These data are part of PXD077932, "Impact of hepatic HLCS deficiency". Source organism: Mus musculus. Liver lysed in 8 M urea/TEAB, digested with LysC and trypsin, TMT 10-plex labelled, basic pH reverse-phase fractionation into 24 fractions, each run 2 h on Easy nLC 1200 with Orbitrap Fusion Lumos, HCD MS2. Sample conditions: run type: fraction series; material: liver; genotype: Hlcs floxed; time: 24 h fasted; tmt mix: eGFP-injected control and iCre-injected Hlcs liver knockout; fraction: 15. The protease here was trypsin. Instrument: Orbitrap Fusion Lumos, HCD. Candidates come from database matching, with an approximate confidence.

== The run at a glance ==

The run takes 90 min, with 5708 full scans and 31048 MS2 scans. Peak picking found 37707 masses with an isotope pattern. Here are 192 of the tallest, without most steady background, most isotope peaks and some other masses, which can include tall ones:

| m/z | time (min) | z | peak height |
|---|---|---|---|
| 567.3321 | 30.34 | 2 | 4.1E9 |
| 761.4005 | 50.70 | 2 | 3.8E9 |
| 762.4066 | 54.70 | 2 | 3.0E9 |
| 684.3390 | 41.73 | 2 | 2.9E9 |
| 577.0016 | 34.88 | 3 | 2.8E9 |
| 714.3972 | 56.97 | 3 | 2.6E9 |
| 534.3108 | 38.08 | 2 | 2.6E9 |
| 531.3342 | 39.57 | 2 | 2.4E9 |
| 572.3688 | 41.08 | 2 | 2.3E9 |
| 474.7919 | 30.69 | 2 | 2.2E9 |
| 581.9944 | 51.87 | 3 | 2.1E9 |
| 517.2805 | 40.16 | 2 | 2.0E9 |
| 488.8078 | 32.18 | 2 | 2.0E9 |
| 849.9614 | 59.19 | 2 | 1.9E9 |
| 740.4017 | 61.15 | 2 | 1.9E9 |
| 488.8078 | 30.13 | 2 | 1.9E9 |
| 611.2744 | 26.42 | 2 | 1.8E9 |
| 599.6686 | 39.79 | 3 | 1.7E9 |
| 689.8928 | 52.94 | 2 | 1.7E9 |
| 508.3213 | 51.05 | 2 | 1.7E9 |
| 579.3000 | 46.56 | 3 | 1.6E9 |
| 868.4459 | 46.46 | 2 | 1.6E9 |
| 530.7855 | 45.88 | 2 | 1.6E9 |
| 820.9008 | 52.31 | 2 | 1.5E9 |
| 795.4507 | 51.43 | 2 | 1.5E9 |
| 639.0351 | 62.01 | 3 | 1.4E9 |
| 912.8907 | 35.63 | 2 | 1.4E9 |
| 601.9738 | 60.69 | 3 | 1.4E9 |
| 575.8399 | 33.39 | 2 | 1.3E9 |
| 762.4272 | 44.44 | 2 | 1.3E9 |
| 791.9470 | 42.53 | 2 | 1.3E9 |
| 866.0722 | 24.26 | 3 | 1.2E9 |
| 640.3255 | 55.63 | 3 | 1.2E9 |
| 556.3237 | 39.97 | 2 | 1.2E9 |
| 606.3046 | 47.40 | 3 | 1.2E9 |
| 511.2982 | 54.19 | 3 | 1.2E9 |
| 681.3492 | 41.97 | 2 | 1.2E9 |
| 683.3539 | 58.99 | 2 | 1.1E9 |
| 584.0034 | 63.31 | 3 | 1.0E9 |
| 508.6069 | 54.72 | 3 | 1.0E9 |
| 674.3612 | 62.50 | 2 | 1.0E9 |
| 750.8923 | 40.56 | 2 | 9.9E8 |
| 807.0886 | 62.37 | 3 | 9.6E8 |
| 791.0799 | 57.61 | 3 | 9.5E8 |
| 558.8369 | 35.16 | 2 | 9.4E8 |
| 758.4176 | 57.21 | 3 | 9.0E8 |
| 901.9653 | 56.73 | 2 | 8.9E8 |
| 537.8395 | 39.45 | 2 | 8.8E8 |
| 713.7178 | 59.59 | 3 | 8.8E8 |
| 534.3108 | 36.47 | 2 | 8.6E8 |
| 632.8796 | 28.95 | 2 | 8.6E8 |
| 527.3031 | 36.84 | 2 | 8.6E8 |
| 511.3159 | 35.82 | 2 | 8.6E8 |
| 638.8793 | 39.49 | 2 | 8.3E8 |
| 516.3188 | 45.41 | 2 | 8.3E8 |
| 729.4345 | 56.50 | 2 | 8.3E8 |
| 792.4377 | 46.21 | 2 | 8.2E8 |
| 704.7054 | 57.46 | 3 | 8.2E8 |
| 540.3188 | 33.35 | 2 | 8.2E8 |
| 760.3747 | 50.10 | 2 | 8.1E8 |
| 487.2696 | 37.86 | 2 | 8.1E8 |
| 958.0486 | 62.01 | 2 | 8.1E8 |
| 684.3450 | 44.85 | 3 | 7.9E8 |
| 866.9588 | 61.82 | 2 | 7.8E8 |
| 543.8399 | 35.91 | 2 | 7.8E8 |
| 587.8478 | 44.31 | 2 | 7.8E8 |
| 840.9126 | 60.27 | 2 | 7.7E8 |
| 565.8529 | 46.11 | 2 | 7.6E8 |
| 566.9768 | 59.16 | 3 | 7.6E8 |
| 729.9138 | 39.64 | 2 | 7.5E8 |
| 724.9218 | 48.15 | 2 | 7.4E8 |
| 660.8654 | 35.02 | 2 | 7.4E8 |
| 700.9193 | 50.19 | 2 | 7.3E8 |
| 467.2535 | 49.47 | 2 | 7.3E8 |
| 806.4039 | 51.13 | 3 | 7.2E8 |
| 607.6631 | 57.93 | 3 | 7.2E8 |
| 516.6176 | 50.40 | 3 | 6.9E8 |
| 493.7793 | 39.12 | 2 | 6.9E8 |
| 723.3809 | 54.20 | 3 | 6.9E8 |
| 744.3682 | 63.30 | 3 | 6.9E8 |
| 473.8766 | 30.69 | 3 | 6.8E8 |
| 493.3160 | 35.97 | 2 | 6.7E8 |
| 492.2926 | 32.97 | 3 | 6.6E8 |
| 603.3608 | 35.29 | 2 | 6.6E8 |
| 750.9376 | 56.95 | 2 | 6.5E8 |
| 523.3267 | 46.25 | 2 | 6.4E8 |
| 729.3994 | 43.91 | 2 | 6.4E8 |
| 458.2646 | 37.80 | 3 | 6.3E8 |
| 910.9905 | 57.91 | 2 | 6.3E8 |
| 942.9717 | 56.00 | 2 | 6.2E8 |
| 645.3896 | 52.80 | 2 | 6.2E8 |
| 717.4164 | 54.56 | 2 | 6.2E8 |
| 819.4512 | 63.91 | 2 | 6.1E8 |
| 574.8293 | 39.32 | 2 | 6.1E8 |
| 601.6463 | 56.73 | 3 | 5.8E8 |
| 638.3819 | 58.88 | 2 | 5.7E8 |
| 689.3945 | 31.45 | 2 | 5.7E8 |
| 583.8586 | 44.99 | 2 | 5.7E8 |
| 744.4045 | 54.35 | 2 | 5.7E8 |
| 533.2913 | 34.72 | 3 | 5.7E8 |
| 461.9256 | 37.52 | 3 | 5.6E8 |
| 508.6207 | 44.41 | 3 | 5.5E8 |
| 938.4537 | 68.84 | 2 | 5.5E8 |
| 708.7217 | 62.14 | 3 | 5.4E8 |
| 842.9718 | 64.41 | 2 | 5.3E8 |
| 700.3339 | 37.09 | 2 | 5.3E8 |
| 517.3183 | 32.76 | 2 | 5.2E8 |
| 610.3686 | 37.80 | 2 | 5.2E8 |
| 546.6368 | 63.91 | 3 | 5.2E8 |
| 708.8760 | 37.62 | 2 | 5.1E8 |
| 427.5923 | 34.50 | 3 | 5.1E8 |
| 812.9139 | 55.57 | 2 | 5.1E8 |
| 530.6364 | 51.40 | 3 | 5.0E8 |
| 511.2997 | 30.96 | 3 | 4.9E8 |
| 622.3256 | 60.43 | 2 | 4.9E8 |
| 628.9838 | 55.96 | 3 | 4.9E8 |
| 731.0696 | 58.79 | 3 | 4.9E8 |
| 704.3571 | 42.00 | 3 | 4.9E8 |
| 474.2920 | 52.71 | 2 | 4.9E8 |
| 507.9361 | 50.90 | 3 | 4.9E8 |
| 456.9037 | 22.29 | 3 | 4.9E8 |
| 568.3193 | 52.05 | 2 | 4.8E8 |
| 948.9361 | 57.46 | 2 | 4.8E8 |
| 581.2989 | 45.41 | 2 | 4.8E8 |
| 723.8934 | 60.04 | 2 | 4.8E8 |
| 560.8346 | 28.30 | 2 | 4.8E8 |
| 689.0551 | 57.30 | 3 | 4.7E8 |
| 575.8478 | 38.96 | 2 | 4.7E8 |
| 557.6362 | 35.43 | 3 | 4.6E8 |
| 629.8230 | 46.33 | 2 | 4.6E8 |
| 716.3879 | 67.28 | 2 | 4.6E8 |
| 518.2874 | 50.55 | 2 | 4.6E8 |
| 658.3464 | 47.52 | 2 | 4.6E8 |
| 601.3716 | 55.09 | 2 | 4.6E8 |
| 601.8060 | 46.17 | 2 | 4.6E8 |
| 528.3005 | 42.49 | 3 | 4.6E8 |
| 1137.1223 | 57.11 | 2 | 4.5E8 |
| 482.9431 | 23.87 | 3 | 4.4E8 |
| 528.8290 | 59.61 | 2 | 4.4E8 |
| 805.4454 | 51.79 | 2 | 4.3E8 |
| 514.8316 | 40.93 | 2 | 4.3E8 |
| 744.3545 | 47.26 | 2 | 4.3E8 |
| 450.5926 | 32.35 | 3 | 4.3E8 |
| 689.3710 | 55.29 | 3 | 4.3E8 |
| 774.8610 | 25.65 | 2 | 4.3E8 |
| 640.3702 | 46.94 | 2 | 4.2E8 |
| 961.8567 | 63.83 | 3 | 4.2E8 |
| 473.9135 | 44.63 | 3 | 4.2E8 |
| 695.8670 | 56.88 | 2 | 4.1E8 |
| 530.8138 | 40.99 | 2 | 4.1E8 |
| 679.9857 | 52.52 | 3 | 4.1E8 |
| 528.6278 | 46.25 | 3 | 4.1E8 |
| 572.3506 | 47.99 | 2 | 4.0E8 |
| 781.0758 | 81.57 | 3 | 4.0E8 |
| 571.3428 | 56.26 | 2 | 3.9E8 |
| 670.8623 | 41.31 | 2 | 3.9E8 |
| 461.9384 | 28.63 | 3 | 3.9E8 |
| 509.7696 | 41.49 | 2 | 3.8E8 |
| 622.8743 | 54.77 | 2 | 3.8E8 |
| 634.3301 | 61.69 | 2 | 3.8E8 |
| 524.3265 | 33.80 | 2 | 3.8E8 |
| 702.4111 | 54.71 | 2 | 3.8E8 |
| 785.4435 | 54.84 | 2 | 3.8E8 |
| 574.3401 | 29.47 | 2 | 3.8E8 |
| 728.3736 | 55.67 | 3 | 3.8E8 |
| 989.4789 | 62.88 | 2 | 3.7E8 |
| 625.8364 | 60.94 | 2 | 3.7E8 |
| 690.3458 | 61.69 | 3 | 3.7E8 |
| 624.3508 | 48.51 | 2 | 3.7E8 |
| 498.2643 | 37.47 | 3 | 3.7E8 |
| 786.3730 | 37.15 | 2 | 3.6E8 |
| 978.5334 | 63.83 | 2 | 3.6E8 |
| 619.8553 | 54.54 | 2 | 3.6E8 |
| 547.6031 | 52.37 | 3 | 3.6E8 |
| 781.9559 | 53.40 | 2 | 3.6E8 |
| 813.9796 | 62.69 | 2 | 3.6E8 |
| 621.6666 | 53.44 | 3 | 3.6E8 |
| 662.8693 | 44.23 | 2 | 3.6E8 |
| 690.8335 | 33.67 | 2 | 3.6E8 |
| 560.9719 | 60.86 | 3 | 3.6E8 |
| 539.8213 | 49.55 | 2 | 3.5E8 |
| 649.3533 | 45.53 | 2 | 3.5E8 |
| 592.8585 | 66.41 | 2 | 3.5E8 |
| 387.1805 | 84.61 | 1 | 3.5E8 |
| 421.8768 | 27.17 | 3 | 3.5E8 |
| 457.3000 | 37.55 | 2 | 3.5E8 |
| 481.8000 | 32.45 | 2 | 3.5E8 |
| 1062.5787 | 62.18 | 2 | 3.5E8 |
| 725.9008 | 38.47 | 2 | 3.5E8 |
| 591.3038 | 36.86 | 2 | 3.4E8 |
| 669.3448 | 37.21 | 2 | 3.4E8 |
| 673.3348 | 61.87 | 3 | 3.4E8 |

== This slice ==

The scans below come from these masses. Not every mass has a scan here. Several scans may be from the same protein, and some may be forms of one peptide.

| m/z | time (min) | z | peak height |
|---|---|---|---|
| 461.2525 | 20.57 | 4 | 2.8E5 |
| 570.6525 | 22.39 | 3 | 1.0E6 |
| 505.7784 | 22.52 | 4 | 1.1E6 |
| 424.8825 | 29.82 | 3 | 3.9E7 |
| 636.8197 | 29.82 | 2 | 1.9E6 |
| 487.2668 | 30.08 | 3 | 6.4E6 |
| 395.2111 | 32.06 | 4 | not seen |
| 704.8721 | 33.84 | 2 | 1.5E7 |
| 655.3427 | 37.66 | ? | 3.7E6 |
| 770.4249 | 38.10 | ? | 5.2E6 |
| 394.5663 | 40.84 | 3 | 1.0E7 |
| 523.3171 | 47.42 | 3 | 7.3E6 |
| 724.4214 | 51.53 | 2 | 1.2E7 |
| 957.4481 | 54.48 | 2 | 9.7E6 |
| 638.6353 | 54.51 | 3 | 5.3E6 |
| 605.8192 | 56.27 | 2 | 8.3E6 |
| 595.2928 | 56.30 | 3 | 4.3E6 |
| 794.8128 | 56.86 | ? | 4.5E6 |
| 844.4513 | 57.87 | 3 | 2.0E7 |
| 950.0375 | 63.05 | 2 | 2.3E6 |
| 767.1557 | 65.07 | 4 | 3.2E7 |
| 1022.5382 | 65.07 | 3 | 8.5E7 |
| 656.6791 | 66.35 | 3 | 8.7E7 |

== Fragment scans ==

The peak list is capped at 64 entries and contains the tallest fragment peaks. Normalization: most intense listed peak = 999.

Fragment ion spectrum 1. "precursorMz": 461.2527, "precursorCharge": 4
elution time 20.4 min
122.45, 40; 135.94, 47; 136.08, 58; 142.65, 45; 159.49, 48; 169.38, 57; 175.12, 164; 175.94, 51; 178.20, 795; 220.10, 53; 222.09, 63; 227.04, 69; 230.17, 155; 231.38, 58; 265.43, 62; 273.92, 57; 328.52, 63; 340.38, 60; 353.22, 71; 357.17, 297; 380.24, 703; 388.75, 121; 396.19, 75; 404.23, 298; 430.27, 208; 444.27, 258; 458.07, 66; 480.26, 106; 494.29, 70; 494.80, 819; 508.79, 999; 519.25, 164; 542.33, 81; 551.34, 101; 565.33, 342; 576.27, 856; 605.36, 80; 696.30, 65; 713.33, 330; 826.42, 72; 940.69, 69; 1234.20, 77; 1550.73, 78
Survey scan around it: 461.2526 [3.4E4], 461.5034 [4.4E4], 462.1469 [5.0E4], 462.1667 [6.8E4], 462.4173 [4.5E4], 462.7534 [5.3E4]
Marked peaks:
ion	m/z
y(1)	175.12
intact tag	230.17
y(6)++	357.17
b(3)++	380.24
y(3)	404.23
b(4)++	444.27
b(9)+++	480.26
b(5)++	508.79
y(4)	519.25
b(6)++	565.33
y(5)	576.27
y(6)-NH3	696.30
y(6)	713.33
y(7)	826.42
Proposed peptides:
1. (+229.16)-K(+229.16)GDQELHGDQTR, confident

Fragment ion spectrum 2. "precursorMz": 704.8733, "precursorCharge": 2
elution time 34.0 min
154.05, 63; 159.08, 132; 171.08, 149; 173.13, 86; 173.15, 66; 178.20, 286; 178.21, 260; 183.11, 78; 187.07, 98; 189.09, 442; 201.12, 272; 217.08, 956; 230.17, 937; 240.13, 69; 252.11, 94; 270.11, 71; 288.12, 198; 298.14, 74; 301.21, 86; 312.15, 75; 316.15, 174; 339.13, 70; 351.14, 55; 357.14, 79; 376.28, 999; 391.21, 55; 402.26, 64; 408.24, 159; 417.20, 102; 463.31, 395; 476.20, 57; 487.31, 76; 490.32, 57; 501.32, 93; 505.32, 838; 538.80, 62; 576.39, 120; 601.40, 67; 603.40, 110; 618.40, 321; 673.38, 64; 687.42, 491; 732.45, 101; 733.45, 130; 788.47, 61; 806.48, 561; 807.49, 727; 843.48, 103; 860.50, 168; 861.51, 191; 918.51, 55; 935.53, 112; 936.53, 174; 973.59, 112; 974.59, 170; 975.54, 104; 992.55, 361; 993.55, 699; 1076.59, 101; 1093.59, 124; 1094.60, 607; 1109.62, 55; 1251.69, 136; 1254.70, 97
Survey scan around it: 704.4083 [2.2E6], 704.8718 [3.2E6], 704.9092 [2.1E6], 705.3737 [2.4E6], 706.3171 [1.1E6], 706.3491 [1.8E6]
Marked peaks:
ion	m/z
internal TG	159.08
internal VT-CO	173.13
internal VT-H2O	183.11
internal GE	187.07
a(2)	189.09
internal VT	201.12
b(2)	217.08
intact tag	230.17
internal TGE-H2O	270.11
internal TGE	288.12
b(3)-H2O	298.14
b(3)	316.15
y(1)	376.28
b(4)	417.20
y(2)-H2O	487.31
y(2)	505.32
y(3)	618.40
y(4)-H2O	687.42
y(5)-H2O	788.47
y(5)	806.48
y(6)	935.53
y(7)	992.55
y(8)	1093.59
Proposed peptides:
1. SEVTGETSLEK(+229.16), confident

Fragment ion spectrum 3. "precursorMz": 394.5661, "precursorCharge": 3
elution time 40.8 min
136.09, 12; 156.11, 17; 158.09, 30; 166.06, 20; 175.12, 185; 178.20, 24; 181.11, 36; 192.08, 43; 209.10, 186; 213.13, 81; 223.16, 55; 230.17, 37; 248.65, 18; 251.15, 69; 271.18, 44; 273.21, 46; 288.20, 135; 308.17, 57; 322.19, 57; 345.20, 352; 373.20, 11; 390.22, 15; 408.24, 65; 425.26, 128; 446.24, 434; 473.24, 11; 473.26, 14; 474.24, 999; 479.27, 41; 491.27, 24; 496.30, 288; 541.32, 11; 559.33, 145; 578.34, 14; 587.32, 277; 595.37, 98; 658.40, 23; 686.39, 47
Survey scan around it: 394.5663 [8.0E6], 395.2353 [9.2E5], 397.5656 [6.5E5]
Marked peaks:
ion	m/z
y(1)-NH3	158.09
y(1)	175.12
internal AH-CO	181.11
internal AH	209.10
y(3)++	213.13
internal HL-CO	223.16
intact tag	230.17
y(4)++	248.65
internal HL	251.15
y(2)-NH3	271.18
y(2)	288.20
internal VAH	308.17
internal AHL	322.19
b(1)	345.20
y(3)-NH3	408.24
y(3)	425.26
a(2)	446.24
b(2)	474.24
y(4)-NH3	479.27
y(4)	496.30
a(3)	559.33
y(5)-NH3	578.34
b(3)	587.32
y(5)	595.37
a(4)	658.40
b(4)	686.39
Proposed peptides:
1. (+229.16)-DEIVAHLR, confident

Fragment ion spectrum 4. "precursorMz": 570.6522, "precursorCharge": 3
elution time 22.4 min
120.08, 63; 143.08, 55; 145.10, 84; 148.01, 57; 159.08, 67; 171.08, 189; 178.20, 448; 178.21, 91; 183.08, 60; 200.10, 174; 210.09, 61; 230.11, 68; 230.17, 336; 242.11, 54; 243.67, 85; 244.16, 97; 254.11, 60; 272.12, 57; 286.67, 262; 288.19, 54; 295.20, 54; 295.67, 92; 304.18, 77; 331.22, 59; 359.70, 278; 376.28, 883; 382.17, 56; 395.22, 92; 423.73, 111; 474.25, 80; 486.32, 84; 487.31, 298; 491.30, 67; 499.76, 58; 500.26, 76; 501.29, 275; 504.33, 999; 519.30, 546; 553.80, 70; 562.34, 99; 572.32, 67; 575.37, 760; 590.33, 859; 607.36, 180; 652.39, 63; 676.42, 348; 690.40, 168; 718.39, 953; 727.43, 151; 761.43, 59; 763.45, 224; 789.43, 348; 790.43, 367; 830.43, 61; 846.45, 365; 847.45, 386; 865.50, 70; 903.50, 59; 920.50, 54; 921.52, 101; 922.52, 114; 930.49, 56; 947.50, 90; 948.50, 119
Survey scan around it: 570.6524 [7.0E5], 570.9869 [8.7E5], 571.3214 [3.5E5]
Marked peaks:
ion	m/z
internal GT	159.08
internal AQ	200.10
internal AGT	230.11
intact tag	230.17
y(2)-NH3++	244.16
y(3)++	288.19
b(1)	331.22
y(1)	376.28
y(2)-H2O	486.32
y(2)-NH3	487.31
a(3)	491.30
b(3)-H2O	501.29
y(2)	504.33
b(3)	519.30
a(4)	562.34
b(4)-H2O	572.32
y(3)	575.37
b(4)	590.33
y(4)	676.42
a(5)	690.40
b(5)	718.39
a(6)	761.43
y(5)	763.45
b(6)	789.43
b(7)	846.45
b(7) 13C	847.45
y(7)-H2O	903.50
y(7)	921.52
y(7) 13C	922.52
b(8)	947.50
Proposed peptides:
1. (+229.16)-TSTAQAGTSTAQK(+229.16), confident

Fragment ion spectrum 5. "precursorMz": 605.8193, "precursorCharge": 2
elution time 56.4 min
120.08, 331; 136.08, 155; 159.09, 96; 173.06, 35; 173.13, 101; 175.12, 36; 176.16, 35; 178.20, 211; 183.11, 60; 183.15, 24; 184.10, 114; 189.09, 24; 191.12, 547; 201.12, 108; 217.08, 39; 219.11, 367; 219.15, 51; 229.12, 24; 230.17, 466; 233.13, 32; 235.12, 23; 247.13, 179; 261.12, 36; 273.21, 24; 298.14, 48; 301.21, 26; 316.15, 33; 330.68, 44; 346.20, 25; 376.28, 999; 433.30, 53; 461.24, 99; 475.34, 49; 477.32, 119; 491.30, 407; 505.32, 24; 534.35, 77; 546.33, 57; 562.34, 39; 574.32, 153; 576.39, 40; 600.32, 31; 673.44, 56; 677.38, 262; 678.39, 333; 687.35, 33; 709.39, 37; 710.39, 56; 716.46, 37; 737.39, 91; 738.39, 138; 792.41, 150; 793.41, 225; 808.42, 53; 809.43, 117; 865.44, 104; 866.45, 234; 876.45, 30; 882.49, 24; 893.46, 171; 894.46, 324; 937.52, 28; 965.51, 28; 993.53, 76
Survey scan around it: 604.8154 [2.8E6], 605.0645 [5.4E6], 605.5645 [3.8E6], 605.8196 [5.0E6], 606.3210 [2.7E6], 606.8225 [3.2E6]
Marked peaks:
ion	m/z
Imm-F	120.08
Imm-W	159.09
internal VT-CO	173.13
internal VT-H2O	183.11
internal TD-CO	189.09
a(2)	191.12
internal VT	201.12
internal TD	217.08
b(2)	219.11
intact tag	230.17
internal VTD-H2O	298.14
internal VTD	316.15
y(1)	376.28
y(2)	491.30
y(3)	677.38
y(4)	792.41
y(5)	893.46
Proposed peptides:
1. AFVTDWDK(+229.16), confident

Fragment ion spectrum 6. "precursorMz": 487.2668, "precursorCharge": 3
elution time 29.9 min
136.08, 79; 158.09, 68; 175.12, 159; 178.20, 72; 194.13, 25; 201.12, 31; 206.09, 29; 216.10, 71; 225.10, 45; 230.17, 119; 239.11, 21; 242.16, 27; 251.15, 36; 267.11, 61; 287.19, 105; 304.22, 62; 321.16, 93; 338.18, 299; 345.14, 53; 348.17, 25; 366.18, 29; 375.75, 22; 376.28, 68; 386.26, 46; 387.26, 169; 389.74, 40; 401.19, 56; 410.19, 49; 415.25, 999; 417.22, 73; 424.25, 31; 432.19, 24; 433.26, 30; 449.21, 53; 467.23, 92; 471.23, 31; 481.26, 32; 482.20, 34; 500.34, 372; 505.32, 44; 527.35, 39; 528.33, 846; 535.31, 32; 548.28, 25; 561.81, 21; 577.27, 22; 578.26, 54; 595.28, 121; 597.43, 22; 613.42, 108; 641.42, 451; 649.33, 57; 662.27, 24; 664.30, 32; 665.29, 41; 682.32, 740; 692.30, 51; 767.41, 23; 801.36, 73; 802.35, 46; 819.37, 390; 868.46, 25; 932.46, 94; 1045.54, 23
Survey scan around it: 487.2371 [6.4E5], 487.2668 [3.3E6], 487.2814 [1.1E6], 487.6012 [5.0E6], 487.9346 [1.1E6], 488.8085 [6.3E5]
Marked peaks:
ion	m/z
Imm-Y	136.08
y(1)-NH3	158.09
y(1)	175.12
internal SQ	216.10
internal HS	225.10
intact tag	230.17
internal LH	251.15
b(1)	287.19
y(2)-NH3	321.16
y(2)	338.18
internal SQE	345.14
a(2)	387.26
b(5)++	389.74
y(6)-H2O++	401.19
y(6)++	410.19
b(2)	415.25
b(6)-H2O++	424.25
b(6)++	433.26
y(3)-H2O	449.21
y(3)	467.23
prec-H2O+++	481.26
internal HSQE	482.20
a(3)	500.34
b(3)	528.33
b(8)++	561.81
y(4)-H2O	577.27
y(4)-NH3	578.26
y(4)	595.28
a(4)	613.42
b(4)	641.42
y(5)-H2O	664.30
y(5)-NH3	665.29
y(5)	682.32
y(6)-H2O	801.36
y(6)-NH3	802.35
y(6)	819.37
y(7)	932.46
y(8)	1045.54
Proposed peptides:
1. (+229.16)-GQILHSQEYR, confident

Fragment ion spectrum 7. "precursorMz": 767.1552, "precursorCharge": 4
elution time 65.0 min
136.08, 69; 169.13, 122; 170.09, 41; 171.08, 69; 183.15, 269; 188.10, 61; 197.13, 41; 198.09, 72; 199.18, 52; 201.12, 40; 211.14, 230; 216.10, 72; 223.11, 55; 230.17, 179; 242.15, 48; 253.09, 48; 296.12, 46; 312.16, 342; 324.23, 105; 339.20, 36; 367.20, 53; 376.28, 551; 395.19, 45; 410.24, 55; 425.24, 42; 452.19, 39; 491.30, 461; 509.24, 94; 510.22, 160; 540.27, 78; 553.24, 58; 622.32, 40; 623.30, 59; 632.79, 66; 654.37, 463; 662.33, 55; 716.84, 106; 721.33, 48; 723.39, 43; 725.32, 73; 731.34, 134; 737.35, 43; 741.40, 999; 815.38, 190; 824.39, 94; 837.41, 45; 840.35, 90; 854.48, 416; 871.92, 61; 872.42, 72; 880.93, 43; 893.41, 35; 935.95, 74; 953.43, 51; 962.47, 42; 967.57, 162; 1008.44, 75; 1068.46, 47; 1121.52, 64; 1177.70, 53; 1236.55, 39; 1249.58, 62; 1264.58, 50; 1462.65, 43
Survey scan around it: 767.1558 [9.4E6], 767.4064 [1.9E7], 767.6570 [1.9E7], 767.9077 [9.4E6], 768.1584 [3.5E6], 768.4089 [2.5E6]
Marked peaks:
ion	m/z
Imm-Y	136.08
internal PV-CO	169.13
internal PL-CO	183.15
a(2)	188.10
internal PV	197.13
b(2)-H2O	198.09
internal IS	201.12
internal PL	211.14
b(2)	216.10
intact tag	230.17
internal LQ	242.15
internal HD	253.09
b(3)-NH3	296.12
internal PVD	312.16
internal PLL	324.23
internal LQP	339.20
y(1)	376.28
b(4)-NH3	395.19
internal PALQ	410.24
internal PVDI	425.24
internal AQHD	452.19
y(2)	491.30
b(5)-H2O	509.24
b(5)-NH3	510.22
internal PVDID	540.27
b(6)-H2O	622.32
b(6)-NH3	623.30
y(3)	654.37
y(4)-H2O	723.39
b(14)-H2O++	731.34
b(7)-H2O	737.35
y(4)	741.40
b(16)-H2O++	815.38
b(16)++	824.39
y(5)	854.48
b(17)-H2O++	871.92
b(17)-H2O++ 13C	872.42
b(17)++	880.93
b(18)-H2O++	935.95
y(6)	967.57
y(8)	1177.70
b(14)-NH3	1462.65
Proposed peptides:
1. QSPVDIDTATAQHDPALQPLLISYDK(+229.16), fairly confident

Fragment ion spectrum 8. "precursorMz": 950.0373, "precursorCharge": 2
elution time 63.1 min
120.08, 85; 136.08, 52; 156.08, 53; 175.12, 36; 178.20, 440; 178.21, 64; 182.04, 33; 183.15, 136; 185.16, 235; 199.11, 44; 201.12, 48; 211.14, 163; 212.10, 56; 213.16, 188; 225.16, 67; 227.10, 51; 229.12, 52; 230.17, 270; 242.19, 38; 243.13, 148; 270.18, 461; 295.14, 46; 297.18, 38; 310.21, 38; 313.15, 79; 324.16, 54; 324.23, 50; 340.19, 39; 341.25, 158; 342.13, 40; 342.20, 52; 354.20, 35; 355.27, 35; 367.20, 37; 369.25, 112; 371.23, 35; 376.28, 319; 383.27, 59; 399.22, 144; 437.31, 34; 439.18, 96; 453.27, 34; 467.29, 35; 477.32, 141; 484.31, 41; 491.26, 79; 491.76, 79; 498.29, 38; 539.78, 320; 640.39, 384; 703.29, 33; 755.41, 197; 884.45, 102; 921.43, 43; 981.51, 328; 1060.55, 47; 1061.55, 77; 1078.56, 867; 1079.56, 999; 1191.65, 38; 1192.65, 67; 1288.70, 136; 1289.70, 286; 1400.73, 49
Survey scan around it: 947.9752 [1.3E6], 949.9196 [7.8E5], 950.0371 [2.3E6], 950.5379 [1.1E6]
Marked peaks:
ion	m/z
Imm-Y	136.08
internal PL-CO	183.15
a(2)	185.16
internal EP-CO	199.11
internal PL	211.14
b(2)	213.16
internal EP	227.10
intact tag	230.17
a(3)	242.19
internal LE	243.13
b(3)	270.18
internal PPE	324.16
internal LEP	340.19
a(4)	341.25
internal PED	342.13
internal VLE	342.20
b(4)	369.25
y(1)	376.28
internal IGVL	383.27
internal GVLE	399.22
internal PPED	439.18
internal LEPL	453.27
y(2)	477.32
y(7)++	539.78
y(3)	640.39
internal PPEDYT	703.29
y(4)	755.41
y(5)	884.45
y(6)	981.51
y(7)-H2O	1060.55
y(7)	1078.56
y(7) 13C	1079.56
y(8)	1191.65
y(9)	1288.70
Proposed peptides:
1. VIGVLEPLPPEDYTK(+229.16), confident

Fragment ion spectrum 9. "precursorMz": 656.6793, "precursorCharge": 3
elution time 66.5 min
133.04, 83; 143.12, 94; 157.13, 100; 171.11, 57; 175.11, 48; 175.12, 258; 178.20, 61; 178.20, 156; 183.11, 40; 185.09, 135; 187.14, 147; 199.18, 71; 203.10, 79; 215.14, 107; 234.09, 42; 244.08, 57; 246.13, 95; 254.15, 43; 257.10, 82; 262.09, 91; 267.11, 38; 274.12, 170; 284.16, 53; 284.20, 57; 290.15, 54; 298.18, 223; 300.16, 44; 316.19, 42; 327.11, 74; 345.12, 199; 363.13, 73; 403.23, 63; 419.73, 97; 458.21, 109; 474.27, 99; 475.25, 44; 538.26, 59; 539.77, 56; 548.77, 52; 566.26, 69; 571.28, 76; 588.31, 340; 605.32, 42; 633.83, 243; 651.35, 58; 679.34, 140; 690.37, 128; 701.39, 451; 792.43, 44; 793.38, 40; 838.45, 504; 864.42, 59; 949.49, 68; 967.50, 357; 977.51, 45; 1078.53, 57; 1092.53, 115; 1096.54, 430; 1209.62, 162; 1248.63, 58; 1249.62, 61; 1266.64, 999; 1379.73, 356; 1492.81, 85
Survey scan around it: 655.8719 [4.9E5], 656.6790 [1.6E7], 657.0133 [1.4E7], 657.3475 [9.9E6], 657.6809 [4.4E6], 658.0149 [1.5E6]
Marked peaks: no ion series assigned
Proposed peptides: not identified

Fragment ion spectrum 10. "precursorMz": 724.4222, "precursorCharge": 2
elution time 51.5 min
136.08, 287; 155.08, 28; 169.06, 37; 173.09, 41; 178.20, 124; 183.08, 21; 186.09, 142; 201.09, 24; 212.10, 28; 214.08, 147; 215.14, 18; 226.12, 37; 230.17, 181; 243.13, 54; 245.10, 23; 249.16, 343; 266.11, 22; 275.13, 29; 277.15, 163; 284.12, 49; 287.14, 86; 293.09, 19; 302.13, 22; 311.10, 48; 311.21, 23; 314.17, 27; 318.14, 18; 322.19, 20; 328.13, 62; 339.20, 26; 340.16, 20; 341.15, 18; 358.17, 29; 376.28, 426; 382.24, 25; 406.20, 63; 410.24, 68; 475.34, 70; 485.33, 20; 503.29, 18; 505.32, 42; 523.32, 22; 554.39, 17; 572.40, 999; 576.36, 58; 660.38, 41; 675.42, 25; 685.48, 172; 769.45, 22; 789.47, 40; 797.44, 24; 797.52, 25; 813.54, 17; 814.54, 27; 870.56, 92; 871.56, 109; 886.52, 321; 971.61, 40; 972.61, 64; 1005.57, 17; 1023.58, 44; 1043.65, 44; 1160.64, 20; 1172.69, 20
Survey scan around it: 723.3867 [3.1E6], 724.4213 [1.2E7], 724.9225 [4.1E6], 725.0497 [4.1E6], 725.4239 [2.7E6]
Marked peaks:
ion	m/z
Imm-Y	136.08
internal AT-H2O	155.08
internal AT	173.09
internal EA-H2O	183.08
internal GQ	186.09
internal EA	201.09
internal LE-CO	215.14
intact tag	230.17
internal LE	243.13
a(2)	249.16
b(2)	277.15
internal EAT-H2O	284.12
internal TGQ	287.14
internal EAT	302.13
internal LEA	314.17
internal QLP	339.20
internal ATGQ	358.17
y(1)	376.28
b(3)	406.20
y(2)	475.34
y(3)-H2O	554.39
y(3)	572.40
y(4)	685.48
y(5)	813.54
y(6)	870.56
y(7)	971.61
Proposed peptides:
1. YLEATGQLPVK(+229.16), confident

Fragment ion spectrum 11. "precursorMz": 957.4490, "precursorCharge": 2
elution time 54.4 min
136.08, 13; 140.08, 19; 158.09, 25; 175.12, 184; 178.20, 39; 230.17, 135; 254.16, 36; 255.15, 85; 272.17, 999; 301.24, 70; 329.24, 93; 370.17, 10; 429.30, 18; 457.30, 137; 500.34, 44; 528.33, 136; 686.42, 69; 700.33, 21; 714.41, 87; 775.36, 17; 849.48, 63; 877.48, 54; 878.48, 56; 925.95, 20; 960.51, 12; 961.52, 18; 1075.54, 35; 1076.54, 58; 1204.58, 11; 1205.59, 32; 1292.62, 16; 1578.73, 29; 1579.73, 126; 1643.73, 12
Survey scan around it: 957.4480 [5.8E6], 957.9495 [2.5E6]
Marked peaks:
ion	m/z
Imm-Y	136.08
y(1)-NH3	158.09
y(1)	175.12
intact tag	230.17
y(2)-H2O	254.16
y(2)-NH3	255.15
y(2)	272.17
a(1)	301.24
b(1)	329.24
y(3)-NH3	370.17
a(2)	429.30
b(2)	457.30
a(3)	500.34
b(3)	528.33
a(4)	686.42
b(4)	714.41
y(7)	775.36
a(5)	849.48
b(5)	877.48
b(5) 13C	878.48
b(6)-CH4SO	960.51
b(7)-CH4SO	1075.54
b(8)-CH4SO	1204.58
b(12)-CH4SO	1578.73
Proposed peptides:
1. (+229.16)-VQAWYM(+15.99)DESTADPR, confident

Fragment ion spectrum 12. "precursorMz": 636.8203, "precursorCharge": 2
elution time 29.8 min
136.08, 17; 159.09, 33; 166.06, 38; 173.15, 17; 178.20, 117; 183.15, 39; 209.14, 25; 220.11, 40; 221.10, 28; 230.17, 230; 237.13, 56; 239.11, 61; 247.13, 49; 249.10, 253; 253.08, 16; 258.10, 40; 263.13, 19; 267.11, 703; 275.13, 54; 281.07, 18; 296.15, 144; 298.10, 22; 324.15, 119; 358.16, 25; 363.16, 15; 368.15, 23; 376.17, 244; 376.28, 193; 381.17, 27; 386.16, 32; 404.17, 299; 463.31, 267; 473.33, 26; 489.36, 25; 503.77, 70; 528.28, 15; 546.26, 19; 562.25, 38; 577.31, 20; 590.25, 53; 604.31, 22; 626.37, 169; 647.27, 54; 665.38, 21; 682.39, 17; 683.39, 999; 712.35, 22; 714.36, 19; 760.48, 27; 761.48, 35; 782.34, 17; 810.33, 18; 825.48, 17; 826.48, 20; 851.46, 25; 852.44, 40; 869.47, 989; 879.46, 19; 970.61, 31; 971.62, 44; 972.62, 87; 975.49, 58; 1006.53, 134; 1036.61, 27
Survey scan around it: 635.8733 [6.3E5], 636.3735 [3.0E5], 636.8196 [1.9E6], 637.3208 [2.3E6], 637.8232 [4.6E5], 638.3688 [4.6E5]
Marked peaks:
ion	m/z
Imm-Y	136.08
Imm-W	159.09
intact tag	230.17
a(2)	239.11
internal HH-CO	247.13
b(2)-H2O	249.10
b(2)	267.11
internal HH	275.13
internal HW-CO	296.15
internal HW	324.15
a(3)	376.17
y(1)	376.28
internal HWG	381.17
b(3)-H2O	386.16
b(3)	404.17
y(2)	463.31
y(6)++	503.77
a(4)	562.25
b(4)	590.25
y(3)	626.37
b(5)	647.27
y(4)-H2O	665.38
y(4)	683.39
a(6)	782.34
b(6)	810.33
y(5)-H2O	851.46
y(5)-NH3	852.44
y(5)	869.47
y(6)	1006.53
Proposed peptides:
1. (+42.01)-SHHWGYSK(+229.16), confident

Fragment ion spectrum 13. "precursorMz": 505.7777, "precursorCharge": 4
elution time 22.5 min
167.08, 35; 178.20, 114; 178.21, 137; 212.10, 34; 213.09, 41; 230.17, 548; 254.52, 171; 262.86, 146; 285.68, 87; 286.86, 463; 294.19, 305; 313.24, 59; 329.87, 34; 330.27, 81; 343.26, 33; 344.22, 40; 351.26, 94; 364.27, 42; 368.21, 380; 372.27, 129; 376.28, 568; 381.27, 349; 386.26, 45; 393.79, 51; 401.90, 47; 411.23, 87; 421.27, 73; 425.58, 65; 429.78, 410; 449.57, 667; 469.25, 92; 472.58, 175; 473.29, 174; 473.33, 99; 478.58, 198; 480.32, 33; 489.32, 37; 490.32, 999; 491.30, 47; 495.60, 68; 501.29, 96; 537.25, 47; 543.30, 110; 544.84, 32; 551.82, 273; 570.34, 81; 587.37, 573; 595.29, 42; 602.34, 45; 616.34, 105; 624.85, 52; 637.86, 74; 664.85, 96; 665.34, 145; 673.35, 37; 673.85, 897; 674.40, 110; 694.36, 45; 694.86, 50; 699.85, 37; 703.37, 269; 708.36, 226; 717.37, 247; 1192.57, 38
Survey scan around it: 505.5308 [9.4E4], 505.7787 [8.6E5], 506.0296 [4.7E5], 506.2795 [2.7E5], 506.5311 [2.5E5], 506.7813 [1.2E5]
Marked peaks:
ion	m/z
internal PN	212.10
intact tag	230.17
y(3)-NH3++	285.68
b(3)+++	286.86
y(3)++	294.19
b(4)+++	329.87
b(5)+++	368.21
b(2)++	372.27
y(1)	376.28
b(6)+++	411.23
b(3)-NH3++	421.27
b(3)++	429.78
b(7)+++	449.57
y(2)-NH3	473.29
b(8)+++	478.58
y(2)	490.32
b(5)-NH3++	543.30
b(5)++	551.82
y(3)-NH3	570.34
y(3)	587.37
b(6)++	616.34
b(7)-H2O++	664.85
b(7)-NH3++	665.34
b(7)++	673.85
y(4)	674.40
b(8)-H2O++	708.36
b(8)++	717.37
Proposed peptides:
1. (+229.16)-K(+229.16)RN(+0.98)EDEDSPNK(+229.16), confident

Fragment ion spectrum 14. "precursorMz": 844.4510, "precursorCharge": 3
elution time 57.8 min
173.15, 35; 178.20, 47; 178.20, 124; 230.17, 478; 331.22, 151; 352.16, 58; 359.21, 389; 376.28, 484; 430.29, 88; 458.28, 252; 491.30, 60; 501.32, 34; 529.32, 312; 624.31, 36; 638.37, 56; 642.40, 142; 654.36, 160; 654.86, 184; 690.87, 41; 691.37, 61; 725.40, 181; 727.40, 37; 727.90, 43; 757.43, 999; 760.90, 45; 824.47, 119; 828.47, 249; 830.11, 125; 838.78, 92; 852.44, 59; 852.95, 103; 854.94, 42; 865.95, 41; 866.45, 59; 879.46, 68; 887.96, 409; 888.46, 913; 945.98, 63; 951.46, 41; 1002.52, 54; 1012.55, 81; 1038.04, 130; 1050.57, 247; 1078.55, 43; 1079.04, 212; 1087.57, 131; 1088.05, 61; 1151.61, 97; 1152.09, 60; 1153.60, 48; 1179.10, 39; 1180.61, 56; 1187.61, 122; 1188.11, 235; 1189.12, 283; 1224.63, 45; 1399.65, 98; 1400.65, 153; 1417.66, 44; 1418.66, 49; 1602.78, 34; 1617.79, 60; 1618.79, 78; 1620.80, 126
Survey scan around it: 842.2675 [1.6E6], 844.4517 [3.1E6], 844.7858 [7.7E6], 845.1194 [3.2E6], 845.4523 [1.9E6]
Marked peaks:
ion	m/z
intact tag	230.17
a(1)	331.22
b(1)	359.21
y(1)	376.28
a(2)	430.29
b(2)	458.28
y(2)	491.30
a(3)	501.32
b(3)	529.32
y(3)	638.37
b(4)	642.40
y(9)++	654.36
y(9)++ 13C	654.86
b(11)++	690.87
b(11)++ 13C	691.37
y(4)	725.40
b(5)	757.43
y(5)	824.47
b(6)	828.47
prec-NH3+++	838.78
y(13)++	852.44
y(13)++ 13C	852.95
y(14)-NH3++	879.46
y(14)++	887.96
b(8)	1012.55
y(7)	1050.57
b(18)++	1078.55
y(8)	1151.61
b(10)	1224.63
Proposed peptides:
1. (+229.16)-EVALDAPSPDRTPEVSFDK(+229.16), confident

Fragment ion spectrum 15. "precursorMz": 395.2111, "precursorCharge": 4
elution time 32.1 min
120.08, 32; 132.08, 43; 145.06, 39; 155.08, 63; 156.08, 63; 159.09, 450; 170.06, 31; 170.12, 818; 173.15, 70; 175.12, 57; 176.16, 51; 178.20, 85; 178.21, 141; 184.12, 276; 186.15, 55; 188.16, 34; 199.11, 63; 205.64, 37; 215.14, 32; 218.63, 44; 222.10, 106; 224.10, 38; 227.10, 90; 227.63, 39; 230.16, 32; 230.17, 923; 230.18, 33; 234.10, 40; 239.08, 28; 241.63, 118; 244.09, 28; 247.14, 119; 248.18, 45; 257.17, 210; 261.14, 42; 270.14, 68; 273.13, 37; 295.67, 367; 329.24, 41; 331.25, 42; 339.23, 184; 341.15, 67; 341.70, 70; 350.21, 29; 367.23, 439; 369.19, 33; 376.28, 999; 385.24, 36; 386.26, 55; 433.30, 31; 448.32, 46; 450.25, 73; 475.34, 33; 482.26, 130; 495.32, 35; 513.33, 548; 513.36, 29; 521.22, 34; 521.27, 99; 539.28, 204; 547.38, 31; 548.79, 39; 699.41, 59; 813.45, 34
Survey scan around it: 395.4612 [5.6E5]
Marked peaks:
ion	m/z
internal GP	155.08
Imm-W	159.09
b(1)++	184.12
internal PE-CO	199.11
internal PE	227.10
intact tag	230.17
b(2)++	241.63
internal EN	244.09
y(2)++	257.17
b(3)-H2O++	261.14
b(3)++	270.14
a(1)	339.23
internal PEN	341.15
y(3)-NH3++	341.70
y(3)++	350.21
b(1)	367.23
y(1)	376.28
b(2)	482.26
y(2)-H2O	495.32
y(2)	513.33
b(3)-H2O	521.27
b(3)	539.28
y(7)++	548.79
y(3)	699.41
y(4)	813.45
Proposed peptides:
1. (+229.16)-HN(+0.98)GPENWHK(+229.16), confident

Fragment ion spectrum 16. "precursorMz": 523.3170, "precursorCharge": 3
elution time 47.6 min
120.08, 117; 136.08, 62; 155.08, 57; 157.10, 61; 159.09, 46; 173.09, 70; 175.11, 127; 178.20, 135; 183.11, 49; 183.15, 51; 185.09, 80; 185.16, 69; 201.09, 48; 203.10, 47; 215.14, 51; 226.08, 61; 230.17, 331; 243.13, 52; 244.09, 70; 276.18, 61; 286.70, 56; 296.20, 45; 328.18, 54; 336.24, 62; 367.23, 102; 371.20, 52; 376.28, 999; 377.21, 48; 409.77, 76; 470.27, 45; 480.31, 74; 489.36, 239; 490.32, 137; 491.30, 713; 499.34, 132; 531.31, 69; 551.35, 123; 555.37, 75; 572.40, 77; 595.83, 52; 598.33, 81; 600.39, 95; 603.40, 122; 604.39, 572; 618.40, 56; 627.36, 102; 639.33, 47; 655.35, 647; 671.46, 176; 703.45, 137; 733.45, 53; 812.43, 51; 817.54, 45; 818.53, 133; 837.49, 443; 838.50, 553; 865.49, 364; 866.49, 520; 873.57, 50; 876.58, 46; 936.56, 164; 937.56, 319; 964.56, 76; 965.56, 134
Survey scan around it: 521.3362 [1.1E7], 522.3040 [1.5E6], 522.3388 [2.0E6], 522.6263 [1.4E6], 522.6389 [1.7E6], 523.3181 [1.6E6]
Marked peaks:
ion	m/z
b(2)-NH3++	120.08
intact tag	230.17
b(6)++	328.18
b(3)	371.20
y(1)	376.28
b(4)	470.27
y(2)	491.30
b(5)	598.33
y(3)	604.39
a(6)	627.36
b(6)	655.35
y(4)	703.45
a(8)	837.49
b(8)	865.49
a(9)	936.56
b(9)	964.56
Proposed peptides:
1. VRDVQGPLVLDK(+229.16), confident

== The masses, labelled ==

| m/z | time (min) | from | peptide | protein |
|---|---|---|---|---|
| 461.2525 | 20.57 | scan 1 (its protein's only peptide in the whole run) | (+229.16)-K(+229.16)GDQELHGDQTR | Cadm3 (rests on one peptide) |
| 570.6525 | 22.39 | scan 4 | (+229.16)-TSTAQAGTSTAQK(+229.16) | Ifi204 (or a close relative) |
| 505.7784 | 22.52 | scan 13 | (+229.16)-K(+229.16)RN(+0.98)EDEDSPNK(+229.16) | Rpl31 |
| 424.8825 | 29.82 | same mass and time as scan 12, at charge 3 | (+42.01)-SHHWGYSK(+229.16) | Ca2 |
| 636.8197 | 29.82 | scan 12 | (+42.01)-SHHWGYSK(+229.16) | Ca2 |
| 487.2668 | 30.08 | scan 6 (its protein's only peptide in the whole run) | (+229.16)-GQILHSQEYR | Fmo4 (rests on one peptide) |
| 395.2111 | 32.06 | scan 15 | (+229.16)-HN(+0.98)GPENWHK(+229.16) | Ca2 |
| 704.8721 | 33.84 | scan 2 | SEVTGETSLEK(+229.16) | Ifi204 (or a close relative) |
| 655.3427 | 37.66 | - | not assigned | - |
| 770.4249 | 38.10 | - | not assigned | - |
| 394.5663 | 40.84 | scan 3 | (+229.16)-DEIVAHLR | Ndufaf1 |
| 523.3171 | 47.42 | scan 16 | VRDVQGPLVLDK(+229.16) | Ndufaf1 |
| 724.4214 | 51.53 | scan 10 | YLEATGQLPVK(+229.16) | Gfm1 |
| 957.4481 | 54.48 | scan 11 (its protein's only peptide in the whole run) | (+229.16)-VQAWYM(+15.99)DESTADPR | Adi1 (rests on one peptide) |
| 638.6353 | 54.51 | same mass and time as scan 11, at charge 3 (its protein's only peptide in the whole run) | (+229.16)-VQAWYM(+15.99)DESTADPR | Adi1 (rests on one peptide) |
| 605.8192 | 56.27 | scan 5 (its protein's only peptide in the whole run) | AFVTDWDK(+229.16) | Atad3a (rests on one peptide) |
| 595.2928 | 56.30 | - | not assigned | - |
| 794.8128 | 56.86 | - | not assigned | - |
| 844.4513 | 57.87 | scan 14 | (+229.16)-EVALDAPSPDRTPEVSFDK(+229.16) | Ndufaf1 |
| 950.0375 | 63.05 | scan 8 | VIGVLEPLPPEDYTK(+229.16) | Gfm1 |
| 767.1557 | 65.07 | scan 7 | QSPVDIDTATAQHDPALQPLLISYDK(+229.16) | Ca2 |
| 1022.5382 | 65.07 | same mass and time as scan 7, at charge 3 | QSPVDIDTATAQHDPALQPLLISYDK(+229.16) | Ca2 |
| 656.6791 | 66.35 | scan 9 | not assigned | - |

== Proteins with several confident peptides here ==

- Scans 2 and 4: 2 peptides of Interferon-activable protein 204 (Ifi204, P0DOV2). These scans cover residues 87-97 and 143-155 of its 619 residues. Each could also come from a close relative.
- Scans 3, 14 and 16: 3 peptides of Complex I intermediate-associated protein 30, mitochondrial (Ndufaf1, Q9CWX2). These scans cover residues 67-85, 100-107 and 268-279 of its 328 residues.
- Scans 7, 12 and 15: 3 peptides of Carbonic anhydrase 2 (Ca2, P00920). These scans cover residues 2-18 and 28-53 of its 260 residues.
- Scans 8 and 10: 2 peptides of Elongation factor G, mitochondrial (Gfm1, Q8K0D5). These scans cover residues 552-566 and 735-745 of its 751 residues.